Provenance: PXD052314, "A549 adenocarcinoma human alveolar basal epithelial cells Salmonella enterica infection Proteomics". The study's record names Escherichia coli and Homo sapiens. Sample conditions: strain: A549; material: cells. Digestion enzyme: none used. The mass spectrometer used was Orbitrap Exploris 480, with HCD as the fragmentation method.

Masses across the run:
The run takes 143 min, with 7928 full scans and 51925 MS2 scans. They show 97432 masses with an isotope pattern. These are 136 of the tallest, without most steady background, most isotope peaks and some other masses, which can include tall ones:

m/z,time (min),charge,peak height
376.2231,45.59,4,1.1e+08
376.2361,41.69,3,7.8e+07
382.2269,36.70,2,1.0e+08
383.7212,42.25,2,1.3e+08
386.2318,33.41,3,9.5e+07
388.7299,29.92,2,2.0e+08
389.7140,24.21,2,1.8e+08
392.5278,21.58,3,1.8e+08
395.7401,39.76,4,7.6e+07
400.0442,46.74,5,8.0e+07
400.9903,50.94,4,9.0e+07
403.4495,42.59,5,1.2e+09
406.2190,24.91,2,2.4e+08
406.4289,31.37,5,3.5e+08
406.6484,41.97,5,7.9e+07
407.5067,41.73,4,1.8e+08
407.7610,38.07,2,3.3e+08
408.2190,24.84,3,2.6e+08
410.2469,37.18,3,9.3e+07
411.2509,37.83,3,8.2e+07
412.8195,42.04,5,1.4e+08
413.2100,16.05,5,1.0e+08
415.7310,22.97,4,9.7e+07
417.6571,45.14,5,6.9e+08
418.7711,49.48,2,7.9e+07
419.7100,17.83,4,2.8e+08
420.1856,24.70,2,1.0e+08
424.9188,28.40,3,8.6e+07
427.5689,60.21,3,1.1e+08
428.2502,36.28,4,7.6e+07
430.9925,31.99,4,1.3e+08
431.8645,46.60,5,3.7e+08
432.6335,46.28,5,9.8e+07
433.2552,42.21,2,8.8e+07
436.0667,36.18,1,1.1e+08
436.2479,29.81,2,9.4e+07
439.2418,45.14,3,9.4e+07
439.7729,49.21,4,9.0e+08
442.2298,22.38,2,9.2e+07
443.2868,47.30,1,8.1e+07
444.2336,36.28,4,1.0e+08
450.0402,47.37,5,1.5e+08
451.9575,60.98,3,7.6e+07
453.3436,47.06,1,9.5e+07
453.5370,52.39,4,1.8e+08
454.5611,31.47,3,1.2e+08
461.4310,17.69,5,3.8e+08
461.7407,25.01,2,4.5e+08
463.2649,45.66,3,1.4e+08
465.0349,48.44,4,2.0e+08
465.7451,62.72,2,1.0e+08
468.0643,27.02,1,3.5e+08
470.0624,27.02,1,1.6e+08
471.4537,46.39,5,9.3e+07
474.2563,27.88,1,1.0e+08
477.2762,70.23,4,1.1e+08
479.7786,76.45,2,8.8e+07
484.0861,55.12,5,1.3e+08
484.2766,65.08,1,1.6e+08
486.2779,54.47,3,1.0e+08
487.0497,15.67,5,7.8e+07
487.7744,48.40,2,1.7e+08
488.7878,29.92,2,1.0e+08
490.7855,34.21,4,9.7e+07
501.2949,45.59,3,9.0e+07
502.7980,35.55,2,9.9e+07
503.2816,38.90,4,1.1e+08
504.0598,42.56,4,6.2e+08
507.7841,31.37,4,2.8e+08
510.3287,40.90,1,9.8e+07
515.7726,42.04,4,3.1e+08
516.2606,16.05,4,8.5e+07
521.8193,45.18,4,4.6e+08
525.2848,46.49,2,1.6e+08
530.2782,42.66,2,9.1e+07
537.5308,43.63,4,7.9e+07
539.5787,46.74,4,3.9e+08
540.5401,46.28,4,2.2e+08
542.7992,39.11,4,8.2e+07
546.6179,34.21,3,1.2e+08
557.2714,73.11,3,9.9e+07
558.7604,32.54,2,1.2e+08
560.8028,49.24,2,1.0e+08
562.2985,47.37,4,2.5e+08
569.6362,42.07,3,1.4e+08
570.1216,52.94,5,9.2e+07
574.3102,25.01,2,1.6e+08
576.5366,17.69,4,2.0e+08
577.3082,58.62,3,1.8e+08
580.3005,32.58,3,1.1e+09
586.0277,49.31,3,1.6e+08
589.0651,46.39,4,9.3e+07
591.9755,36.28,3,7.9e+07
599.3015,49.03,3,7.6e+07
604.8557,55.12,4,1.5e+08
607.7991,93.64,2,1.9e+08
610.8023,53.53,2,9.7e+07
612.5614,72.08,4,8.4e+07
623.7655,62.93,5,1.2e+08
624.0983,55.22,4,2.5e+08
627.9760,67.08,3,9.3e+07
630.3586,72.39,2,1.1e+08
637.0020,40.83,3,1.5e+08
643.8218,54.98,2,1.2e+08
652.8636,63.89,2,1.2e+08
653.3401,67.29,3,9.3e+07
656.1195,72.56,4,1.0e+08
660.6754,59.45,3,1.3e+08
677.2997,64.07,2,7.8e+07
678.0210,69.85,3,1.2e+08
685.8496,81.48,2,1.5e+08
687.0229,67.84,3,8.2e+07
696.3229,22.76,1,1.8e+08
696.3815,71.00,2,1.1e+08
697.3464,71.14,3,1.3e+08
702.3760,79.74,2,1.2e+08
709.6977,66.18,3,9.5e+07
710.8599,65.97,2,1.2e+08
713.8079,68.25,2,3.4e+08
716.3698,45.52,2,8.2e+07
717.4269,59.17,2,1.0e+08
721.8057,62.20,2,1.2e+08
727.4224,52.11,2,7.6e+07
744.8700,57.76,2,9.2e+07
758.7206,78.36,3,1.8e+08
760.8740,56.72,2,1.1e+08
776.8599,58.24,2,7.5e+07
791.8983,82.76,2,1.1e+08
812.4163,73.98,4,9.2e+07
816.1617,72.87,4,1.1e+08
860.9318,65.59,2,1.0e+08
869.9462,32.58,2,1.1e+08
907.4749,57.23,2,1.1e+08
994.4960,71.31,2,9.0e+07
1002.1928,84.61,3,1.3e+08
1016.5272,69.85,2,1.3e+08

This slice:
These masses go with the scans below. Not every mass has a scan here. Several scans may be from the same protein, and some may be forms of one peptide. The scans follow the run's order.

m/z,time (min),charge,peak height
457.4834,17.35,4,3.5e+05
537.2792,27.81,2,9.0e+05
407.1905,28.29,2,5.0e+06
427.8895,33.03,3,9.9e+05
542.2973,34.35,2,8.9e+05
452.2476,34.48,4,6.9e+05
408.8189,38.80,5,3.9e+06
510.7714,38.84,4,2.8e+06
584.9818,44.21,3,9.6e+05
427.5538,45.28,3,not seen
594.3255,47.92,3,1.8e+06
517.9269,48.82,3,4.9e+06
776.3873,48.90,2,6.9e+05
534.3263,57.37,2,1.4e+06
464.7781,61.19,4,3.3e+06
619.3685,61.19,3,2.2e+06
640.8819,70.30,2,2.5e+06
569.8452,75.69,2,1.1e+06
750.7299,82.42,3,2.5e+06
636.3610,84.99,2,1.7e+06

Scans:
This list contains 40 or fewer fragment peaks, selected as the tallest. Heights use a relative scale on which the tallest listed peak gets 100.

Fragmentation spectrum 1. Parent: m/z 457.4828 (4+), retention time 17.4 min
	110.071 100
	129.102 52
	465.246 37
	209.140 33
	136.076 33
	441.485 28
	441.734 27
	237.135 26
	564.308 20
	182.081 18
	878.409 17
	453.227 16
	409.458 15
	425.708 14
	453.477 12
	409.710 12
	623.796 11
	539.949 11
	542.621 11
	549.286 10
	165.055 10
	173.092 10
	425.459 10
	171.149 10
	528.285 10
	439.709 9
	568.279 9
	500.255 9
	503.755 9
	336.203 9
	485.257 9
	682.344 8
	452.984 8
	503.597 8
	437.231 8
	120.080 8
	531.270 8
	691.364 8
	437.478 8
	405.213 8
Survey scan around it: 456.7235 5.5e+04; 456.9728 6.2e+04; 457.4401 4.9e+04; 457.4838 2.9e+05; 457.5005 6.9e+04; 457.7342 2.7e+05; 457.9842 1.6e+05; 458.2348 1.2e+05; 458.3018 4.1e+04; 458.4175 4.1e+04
ID: HVVEVQEKSSGRTAHY [very strong]
Protein: F-actin-capping protein subunit beta (CAPZB, P47756)
Assignments:
110.071	H immonium
465.246	b4
209.140	a2
136.076	Y immonium
237.135	b2
564.308	b5
182.081	y1
878.409	y8
453.227	precursor-NH3++++
453.477	precursor-NH3++++ iso1
623.796	y11-NH3++
549.286	b15+++
173.092	int(TA)
439.709	y8++
568.279	y10++
503.755	y9++
336.203	b3
452.984	precursor-H2O++++
503.597	b14+++

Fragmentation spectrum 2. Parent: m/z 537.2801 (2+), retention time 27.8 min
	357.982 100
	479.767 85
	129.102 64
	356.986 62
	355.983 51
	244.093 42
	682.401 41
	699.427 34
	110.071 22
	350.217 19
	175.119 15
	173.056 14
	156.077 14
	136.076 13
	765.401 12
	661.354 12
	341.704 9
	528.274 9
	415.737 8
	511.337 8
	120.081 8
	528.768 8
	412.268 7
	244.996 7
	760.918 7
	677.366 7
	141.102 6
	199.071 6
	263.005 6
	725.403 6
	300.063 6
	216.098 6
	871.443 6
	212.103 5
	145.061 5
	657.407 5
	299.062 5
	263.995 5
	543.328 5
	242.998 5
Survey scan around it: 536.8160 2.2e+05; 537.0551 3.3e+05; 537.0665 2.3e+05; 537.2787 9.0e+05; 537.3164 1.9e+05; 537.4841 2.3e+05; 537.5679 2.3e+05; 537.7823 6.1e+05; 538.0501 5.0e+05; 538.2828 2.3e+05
ID: DGAMPSARLR [very strong]
Protein: F-actin-capping protein subunit beta (CAPZB, P47756)
Assignments:
479.767	y9++
244.093	b3
682.401	y6-NH3
699.427	y6
350.217	y6++
175.119	y1
173.056	b2
341.704	y6-NH3++
528.274	precursor-H2O++
415.737	y7++
528.768	precursor-NH3++
216.098	a3
145.061	a2

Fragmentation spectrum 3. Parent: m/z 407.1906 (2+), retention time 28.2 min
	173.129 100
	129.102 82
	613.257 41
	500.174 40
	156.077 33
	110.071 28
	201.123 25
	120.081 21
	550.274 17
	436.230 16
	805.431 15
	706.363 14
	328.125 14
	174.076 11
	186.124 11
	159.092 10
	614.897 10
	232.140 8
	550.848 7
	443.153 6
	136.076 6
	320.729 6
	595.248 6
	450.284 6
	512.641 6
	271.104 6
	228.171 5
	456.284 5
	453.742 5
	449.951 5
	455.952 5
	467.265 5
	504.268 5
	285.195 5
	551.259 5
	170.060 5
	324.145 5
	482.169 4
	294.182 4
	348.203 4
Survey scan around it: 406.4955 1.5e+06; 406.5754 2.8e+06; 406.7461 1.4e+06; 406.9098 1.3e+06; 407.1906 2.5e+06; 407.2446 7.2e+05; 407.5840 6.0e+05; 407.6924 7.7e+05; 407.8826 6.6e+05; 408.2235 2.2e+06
ID: SLLGDGDH [very strong]
Protein: Isoamyl acetate-hydrolyzing esterase 1 homolog (IAH1, Q2TAA2)
Assignments:
173.129	a2
613.257	y6
500.174	y5
156.077	y1
110.071	H immonium
201.123	b2
328.125	y3
443.153	y4
595.248	y6-H2O
271.104	y2
Likely also present: GKVKVGVNGFGR/3 at m/z 406.58, with b2 186.124, y2 232.140, b3 285.195, y4 436.230, y5 550.274, y7 706.363, y8 805.431

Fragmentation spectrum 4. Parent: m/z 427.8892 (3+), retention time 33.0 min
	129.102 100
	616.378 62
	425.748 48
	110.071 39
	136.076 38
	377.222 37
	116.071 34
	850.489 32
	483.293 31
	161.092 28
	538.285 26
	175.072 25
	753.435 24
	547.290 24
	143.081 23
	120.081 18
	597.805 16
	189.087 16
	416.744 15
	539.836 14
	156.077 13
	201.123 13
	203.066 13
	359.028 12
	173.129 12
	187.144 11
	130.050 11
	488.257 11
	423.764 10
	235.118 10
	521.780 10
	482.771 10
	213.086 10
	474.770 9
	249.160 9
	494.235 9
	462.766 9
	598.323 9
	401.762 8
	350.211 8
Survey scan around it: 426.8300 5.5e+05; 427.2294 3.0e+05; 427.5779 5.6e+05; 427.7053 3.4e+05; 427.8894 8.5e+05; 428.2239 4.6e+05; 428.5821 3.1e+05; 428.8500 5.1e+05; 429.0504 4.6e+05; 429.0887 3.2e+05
ID: STENPHGARLSL [very strong]
Protein: Tetratricopeptide repeat protein 4 (TTC4, O95801)
Assignments:
616.378	y6
425.748	y8++
110.071	H immonium
377.222	y7++
850.489	y8
161.092	a2
538.285	y10-H2O++
753.435	y7
547.290	y10++
189.087	b2
416.744	y8-H2O++
201.123	y2-H2O
235.118	int(PH)
482.771	y9++

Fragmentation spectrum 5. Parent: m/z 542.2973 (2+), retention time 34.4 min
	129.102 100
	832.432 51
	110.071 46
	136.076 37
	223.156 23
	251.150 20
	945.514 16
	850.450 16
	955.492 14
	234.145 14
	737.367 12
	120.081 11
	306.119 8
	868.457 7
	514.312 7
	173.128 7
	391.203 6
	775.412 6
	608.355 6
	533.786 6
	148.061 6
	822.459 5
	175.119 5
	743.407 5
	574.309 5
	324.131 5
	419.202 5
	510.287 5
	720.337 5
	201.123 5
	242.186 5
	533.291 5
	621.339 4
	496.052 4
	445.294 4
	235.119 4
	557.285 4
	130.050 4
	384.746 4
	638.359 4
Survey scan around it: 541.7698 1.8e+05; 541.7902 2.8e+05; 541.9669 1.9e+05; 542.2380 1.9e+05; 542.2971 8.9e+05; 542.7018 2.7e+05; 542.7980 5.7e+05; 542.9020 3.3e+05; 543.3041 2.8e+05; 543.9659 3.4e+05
ID: KSMVQYLKS [very strong]
Protein: Isoamyl acetate-hydrolyzing esterase 1 homolog (IAH1, Q2TAA2)
Assignments:
832.432	b7-H2O
136.076	Y immonium
850.450	b7
955.492	y8
234.145	y2
737.367	b6
868.457	y7
533.786	precursor-NH3++
822.459	a7
574.309	b5
510.287	y4
720.337	b6-NH3
533.291	precursor-H2O++
557.285	b5-NH3
638.359	y5

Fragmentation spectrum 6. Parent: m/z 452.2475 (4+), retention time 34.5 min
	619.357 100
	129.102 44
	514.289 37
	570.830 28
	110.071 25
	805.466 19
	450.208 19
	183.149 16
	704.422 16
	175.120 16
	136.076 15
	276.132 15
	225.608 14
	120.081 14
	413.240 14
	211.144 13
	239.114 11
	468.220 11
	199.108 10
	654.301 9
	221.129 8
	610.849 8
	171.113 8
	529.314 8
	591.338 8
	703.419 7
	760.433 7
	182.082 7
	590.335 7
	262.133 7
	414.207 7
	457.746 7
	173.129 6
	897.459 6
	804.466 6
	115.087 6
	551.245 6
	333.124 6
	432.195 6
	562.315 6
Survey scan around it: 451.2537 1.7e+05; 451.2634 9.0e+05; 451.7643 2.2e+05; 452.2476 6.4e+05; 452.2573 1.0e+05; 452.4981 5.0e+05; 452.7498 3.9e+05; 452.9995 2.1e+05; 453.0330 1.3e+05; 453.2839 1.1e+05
ID: HTQTTPLIEYYRKR [very strong]
Protein: Adenylate kinase 2, mitochondrial (AK2, P54819)
Assignments:
619.357	y9++
514.289	y7++
570.830	y8++
110.071	H immonium
450.208	b4-H2O
183.149	int(PL-CO)
175.120	y1
136.076	Y immonium
276.132	b5-H2O++
225.608	b4-H2O++
413.240	y9+++
211.144	int(PL)
239.114	b2
468.220	b4
199.108	int(TP)
610.849	y9-NH3++
171.113	int(TP-CO)
457.746	y6++
897.459	y6-NH3
562.315	y8-NH3++

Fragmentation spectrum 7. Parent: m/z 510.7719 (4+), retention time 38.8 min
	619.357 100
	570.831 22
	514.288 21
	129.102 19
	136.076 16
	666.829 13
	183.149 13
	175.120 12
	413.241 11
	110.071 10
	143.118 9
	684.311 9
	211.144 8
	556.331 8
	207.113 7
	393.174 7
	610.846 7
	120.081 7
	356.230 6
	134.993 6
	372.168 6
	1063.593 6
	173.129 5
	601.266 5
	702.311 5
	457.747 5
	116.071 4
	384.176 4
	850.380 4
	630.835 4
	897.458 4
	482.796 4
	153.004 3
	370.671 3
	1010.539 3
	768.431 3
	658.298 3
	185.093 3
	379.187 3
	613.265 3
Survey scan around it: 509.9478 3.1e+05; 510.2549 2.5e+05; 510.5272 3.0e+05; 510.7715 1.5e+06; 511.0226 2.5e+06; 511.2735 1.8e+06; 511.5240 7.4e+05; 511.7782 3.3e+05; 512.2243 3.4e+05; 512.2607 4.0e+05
Compared with scan 6, the neutral mass is about 234.10 Da heavier. Shared peaks include scan 6's y1, y6++, y7++, y8++, y9++ and y9+++.
ID: AYHTQTTPLIEYYRKR [very strong]
Protein: Adenylate kinase 2, mitochondrial (AK2, P54819)
Assignments:
619.357	y9++
570.831	y8++
514.288	y7++
136.076	Y immonium
183.149	int(PL-CO)
175.120	y1
413.241	y9+++
110.071	H immonium
684.311	b6-H2O
211.144	int(PL)
207.113	a2
610.846	y9-NH3++
372.168	b3
457.747	y6++
897.458	y6-NH3
1010.539	y7-NH3

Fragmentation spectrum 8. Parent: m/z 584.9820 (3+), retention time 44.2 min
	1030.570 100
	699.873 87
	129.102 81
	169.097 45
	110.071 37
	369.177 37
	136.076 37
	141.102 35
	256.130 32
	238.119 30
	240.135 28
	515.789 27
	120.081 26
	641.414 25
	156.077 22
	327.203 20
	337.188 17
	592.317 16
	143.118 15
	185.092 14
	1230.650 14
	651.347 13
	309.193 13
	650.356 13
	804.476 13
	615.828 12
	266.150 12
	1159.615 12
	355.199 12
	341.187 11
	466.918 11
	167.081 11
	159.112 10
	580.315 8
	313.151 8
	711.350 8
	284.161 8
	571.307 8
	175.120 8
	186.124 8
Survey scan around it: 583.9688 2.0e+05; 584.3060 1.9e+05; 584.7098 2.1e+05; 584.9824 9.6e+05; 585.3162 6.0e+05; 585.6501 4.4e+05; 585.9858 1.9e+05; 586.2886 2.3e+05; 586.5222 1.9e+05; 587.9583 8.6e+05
ID: APSVPAAEPEYPKGIRA [very strong]
Protein: Adenylate kinase 2, mitochondrial (AK2, P54819)
Assignments:
1030.570	y9
699.873	y13++
169.097	b2
369.177	int(PAAE)
136.076	Y immonium
141.102	a2
256.130	b3
238.119	b3-H2O
240.135	int(PAA)
515.789	y9++
641.414	y6
327.203	a4
337.188	b4-H2O
185.092	int(PS)
1230.650	y11
651.347	y12++
804.476	y7
615.828	y11++
266.150	int(PSV-H2O)
1159.615	y10
355.199	b4
167.081	int(PS-H2O)
580.315	y10++
284.161	int(PSV)
571.307	y10-H2O++
186.124	int(KG)

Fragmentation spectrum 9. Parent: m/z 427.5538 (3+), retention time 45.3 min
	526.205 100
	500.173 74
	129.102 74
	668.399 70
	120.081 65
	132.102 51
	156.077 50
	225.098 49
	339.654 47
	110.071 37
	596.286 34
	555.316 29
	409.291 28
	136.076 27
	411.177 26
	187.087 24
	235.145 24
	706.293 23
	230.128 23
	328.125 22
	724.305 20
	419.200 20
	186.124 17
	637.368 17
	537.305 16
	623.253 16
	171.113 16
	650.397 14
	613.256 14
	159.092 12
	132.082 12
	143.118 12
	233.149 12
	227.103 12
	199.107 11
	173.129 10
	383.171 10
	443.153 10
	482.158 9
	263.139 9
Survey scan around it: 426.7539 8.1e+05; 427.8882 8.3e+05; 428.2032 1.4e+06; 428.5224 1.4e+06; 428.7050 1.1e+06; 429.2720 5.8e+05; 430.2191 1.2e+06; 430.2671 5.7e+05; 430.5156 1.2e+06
Relative to scan 3, the neutral mass is about 467.27 Da heavier. Recurring here: that scan's y1, y3, y4, y5 and y6. Shifted by that mass: scan 3's b2 to 668.399 (b6 here).
ID: KPELSLLGDGDH [very strong]
Protein: Isoamyl acetate-hydrolyzing esterase 1 homolog (IAH1, Q2TAA2)
Assignments:
500.173	y5
668.399	b6
156.077	y1
110.071	H immonium
555.316	b5
328.125	y3
537.305	b5-H2O
650.397	b6-H2O
613.256	y6
443.153	y4
482.158	y5-H2O

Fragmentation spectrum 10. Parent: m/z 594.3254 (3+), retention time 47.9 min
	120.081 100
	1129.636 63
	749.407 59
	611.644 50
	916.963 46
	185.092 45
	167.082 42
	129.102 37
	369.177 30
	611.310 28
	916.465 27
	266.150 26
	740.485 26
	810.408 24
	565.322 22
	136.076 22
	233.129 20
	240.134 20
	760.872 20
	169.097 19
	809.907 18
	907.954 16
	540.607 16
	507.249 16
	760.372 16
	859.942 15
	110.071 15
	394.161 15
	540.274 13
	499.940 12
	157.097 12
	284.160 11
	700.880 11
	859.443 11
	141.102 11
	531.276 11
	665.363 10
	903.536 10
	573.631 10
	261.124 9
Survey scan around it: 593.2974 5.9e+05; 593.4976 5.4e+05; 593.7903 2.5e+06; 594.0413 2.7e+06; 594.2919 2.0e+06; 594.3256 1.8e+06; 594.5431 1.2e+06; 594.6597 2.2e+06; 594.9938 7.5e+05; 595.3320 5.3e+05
ID: PSVPAAEPEYPKGIRAV [strong]
Protein: Adenylate kinase 2, mitochondrial (AK2, P54819)
Assignments:
1129.636	y10
749.407	y14++
185.092	b2
167.082	b2-H2O
369.177	int(PAAE)
266.150	b3-H2O
740.485	y7
565.322	y10++
136.076	Y immonium
240.134	int(PAA)
499.940	y14+++
157.097	a2
284.160	b3
700.880	y13++
665.363	y12++
903.536	y8

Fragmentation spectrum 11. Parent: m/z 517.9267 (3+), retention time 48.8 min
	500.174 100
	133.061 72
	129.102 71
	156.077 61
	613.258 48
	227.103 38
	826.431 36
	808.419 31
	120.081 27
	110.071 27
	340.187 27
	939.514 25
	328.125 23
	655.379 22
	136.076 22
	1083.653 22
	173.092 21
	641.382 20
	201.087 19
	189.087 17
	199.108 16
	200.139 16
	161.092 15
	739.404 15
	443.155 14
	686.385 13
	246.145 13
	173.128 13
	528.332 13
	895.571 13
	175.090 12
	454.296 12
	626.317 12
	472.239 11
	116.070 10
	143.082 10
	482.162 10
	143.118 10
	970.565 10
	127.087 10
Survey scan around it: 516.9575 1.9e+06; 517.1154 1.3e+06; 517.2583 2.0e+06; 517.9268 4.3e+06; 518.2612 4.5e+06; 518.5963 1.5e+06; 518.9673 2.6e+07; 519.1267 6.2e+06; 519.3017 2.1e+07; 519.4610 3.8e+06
Against scan 9, this peptide measures about 271.12 Da heavier. Shared peaks include scan 9's y1, y3, y4, y5 and y6. Moved by the same mass: that scan's b5 to 826.431 (b8 here), b6 to 939.514 (b9 here).
ID: AEAKPELSLLGDGDH [very strong]
Protein: Isoamyl acetate-hydrolyzing esterase 1 homolog (IAH1, Q2TAA2)
Assignments:
500.174	y5
156.077	y1
613.258	y6
227.103	int(PE)
826.431	b8
808.419	b8-H2O
110.071	H immonium
340.187	int(PEL)
939.514	b9
328.125	y3
173.092	a2
201.087	b2
199.108	int(PE-CO)
200.139	int(AK)
739.404	b7
443.155	y4
626.317	b6
482.162	y5-H2O

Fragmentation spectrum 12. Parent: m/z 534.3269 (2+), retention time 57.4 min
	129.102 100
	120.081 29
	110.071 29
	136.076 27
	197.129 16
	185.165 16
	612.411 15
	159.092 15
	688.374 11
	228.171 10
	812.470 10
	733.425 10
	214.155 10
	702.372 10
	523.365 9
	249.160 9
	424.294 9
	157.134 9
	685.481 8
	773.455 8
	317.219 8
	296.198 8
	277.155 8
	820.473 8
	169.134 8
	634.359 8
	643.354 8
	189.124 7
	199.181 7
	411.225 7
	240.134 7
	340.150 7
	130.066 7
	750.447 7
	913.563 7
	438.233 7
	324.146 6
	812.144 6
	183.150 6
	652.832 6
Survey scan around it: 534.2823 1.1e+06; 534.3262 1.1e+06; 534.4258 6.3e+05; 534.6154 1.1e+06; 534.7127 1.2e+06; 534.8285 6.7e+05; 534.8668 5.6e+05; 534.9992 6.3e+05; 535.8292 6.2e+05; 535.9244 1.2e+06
ID: QLDVPVVKVA [strong]
Protein: Regulator of chromosome condensation (RCC1, P18754)
Assignments:
612.411	y6
733.425	b7-H2O
214.155	a2
317.219	y3
634.359	b6-H2O
189.124	y2
340.150	b3-NH3
438.233	b4-H2O

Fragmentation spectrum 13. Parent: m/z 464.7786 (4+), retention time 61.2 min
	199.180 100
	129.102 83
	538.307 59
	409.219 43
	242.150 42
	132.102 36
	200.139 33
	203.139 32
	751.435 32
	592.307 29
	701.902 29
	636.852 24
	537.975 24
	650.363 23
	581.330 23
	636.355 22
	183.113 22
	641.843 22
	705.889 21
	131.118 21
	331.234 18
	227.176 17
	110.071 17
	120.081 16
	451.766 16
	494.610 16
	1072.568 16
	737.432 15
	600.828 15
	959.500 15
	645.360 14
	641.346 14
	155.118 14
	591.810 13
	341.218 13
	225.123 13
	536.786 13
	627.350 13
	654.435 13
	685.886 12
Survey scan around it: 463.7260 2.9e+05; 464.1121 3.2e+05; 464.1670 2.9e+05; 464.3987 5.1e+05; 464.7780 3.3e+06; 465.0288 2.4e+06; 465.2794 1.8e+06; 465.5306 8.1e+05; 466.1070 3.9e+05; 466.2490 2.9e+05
ID: LLQVLQHQRYFVKAL [very strong]
Protein: Tetratricopeptide repeat protein 4 (TTC4, O95801)
Assignments:
199.180	a2
132.102	y1
203.139	y2
751.435	y12++
701.902	y11++
636.852	y10-NH3++
581.330	y9++
331.234	y3
227.176	b2
110.071	H immonium
120.081	F immonium
645.360	y10++
341.218	int(LQV)

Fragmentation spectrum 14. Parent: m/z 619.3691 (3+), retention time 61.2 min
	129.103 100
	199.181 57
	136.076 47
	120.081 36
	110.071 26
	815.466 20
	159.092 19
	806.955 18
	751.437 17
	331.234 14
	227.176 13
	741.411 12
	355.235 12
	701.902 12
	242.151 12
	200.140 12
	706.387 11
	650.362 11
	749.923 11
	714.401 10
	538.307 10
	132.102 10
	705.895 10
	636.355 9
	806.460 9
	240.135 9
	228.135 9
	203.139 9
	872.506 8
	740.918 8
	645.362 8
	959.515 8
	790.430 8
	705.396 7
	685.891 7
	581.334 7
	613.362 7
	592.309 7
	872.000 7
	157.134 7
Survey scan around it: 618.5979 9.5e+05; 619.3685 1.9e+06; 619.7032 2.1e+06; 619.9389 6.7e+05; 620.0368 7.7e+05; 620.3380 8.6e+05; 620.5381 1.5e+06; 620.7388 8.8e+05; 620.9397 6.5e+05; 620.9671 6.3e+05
The same neutral mass as scan 13, in a different charge state and at about the same time. Shared peaks include that scan's b2, y1, y2, y3, y9++, y10++, y11++ and y12++.
ID: LLQVLQHQRYFVKAL [very strong]
Protein: Tetratricopeptide repeat protein 4 (TTC4, O95801)
Assignments:
199.181	a2
136.076	Y immonium
120.081	F immonium
110.071	H immonium
815.466	y13++
806.955	y13-NH3++
751.437	y12++
331.234	y3
227.176	b2
355.235	b3
701.902	y11++
242.151	int(LQ)
200.140	int(KA)
538.307	int(YFVK)
132.102	y1
705.895	b11-NH3++ iso1
228.135	int(QV)
203.139	y2
872.506	y14++ iso1
645.362	y10++
705.396	b11-NH3++
581.334	y9++
613.362	precursor-H2O+++
872.000	y14++

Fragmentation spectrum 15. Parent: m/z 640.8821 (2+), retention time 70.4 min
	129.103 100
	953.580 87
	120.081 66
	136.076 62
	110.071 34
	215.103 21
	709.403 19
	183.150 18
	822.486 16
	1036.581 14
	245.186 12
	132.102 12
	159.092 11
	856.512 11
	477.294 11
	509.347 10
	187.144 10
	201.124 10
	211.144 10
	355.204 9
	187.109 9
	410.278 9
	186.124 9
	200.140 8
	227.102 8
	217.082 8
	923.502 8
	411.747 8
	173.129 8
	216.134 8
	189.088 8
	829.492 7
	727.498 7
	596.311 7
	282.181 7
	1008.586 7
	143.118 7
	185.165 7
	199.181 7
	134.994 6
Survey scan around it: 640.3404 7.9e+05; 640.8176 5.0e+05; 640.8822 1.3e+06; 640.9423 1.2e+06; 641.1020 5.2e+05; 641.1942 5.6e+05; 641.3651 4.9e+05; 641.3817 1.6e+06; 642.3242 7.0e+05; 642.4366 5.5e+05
ID: VDIPENRVILI [very strong]
Protein: Isoamyl acetate-hydrolyzing esterase 1 homolog (IAH1, Q2TAA2)
Assignments:
953.580	y8
215.103	b2
709.403	int(PENRVI)
1036.581	b9
245.186	y2
132.102	y1
477.294	y8++
187.109	a2
923.502	b8
1008.586	a9

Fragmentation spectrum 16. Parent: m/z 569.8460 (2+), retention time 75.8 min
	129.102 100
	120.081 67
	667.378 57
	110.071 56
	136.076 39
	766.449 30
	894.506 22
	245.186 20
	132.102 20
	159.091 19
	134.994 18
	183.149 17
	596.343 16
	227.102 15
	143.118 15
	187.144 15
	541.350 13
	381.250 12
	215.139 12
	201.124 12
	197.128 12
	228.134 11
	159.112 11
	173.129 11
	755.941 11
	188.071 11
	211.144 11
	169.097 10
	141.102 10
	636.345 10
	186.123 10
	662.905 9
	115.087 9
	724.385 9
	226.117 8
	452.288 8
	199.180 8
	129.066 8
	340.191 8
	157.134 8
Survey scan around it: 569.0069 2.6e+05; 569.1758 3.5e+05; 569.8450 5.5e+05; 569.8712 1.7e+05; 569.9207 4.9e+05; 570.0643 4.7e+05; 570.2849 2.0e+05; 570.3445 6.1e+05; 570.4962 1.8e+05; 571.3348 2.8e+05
ID: APLVASGAVQLI [very strong]
Protein: DNA replication complex GINS protein SLD5 (GINS4, Q9BRT9)
Assignments:
667.378	b8
766.449	b9
894.506	b10
245.186	y2
132.102	y1
596.343	b7
381.250	b4
228.134	int(GAV)
169.097	b2
141.102	a2
452.288	b5

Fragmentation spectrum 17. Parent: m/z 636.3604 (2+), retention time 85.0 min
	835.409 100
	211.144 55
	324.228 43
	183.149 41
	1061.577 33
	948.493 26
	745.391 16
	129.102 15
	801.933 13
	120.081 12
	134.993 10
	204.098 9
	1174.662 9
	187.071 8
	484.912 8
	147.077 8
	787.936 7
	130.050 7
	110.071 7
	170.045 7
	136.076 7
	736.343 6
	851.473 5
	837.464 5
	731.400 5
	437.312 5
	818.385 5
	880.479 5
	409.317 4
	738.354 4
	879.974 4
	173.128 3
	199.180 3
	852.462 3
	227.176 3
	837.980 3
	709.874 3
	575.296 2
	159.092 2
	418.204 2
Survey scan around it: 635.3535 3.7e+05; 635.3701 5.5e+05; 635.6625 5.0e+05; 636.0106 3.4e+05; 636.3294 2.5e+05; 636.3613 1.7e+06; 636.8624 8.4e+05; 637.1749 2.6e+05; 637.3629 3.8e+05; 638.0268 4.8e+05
ID: PLLLPYWRDV [very strong]
Protein: Isoamyl acetate-hydrolyzing esterase 1 homolog (IAH1, Q2TAA2)
Assignments:
835.409	y6
211.144	b2
324.228	b3
183.149	a2
1061.577	y8
948.493	y7
1174.662	y9
136.076	Y immonium
437.312	b4
818.385	y6-NH3
409.317	a4
738.354	y5
199.180	int(LL-CO)
227.176	int(LL)
575.296	y4
159.092	W immonium
418.204	y6++

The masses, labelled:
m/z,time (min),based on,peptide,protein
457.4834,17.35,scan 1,HVVEVQEKSSGRTAHY,CAPZB
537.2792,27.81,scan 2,DGAMPSARLR,CAPZB
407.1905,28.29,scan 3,SLLGDGDH,IAH1
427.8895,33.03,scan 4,STENPHGARLSL,TTC4
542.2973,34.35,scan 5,KSMVQYLKS,IAH1
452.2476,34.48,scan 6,HTQTTPLIEYYRKR,AK2
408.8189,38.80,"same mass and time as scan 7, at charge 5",AYHTQTTPLIEYYRKR,AK2
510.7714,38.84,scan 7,AYHTQTTPLIEYYRKR,AK2
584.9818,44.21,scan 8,APSVPAAEPEYPKGIRA,AK2
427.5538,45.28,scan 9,KPELSLLGDGDH,IAH1
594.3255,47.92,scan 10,PSVPAAEPEYPKGIRAV,AK2
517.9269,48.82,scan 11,AEAKPELSLLGDGDH,IAH1
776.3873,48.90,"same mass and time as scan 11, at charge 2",AEAKPELSLLGDGDH,IAH1
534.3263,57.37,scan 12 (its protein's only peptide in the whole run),QLDVPVVKVA,RCC1 (rests on one peptide)
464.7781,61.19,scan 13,LLQVLQHQRYFVKAL,TTC4
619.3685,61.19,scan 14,LLQVLQHQRYFVKAL,TTC4
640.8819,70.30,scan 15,VDIPENRVILI,IAH1
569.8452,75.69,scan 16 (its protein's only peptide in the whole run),APLVASGAVQLI,GINS4 (rests on one peptide)
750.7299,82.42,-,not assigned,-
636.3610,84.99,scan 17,PLLLPYWRDV,IAH1

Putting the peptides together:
- Scans 1 and 2: 2 peptides of F-actin-capping protein subunit beta (CAPZB, P47756). These scans cover residues 85-94 and 152-167 of its 272 residues.
- Scans 3, 5, 9, 11, 15 and 17: 6 peptides of Isoamyl acetate-hydrolyzing esterase 1 homolog (IAH1, Q2TAA2). These scans cover residues 112-131 and 224-248 of its 248 residues.
- Scans 4, 13 and 14: 2 peptides of Tetratricopeptide repeat protein 4 (TTC4, O95801). These scans cover residues 257-268 and 346-360 of its 387 residues.
- Scans 6, 7, 8 and 10: 4 peptides of Adenylate kinase 2, mitochondrial (AK2, P54819). These scans cover residues 2-19 and 189-204 of its 239 residues.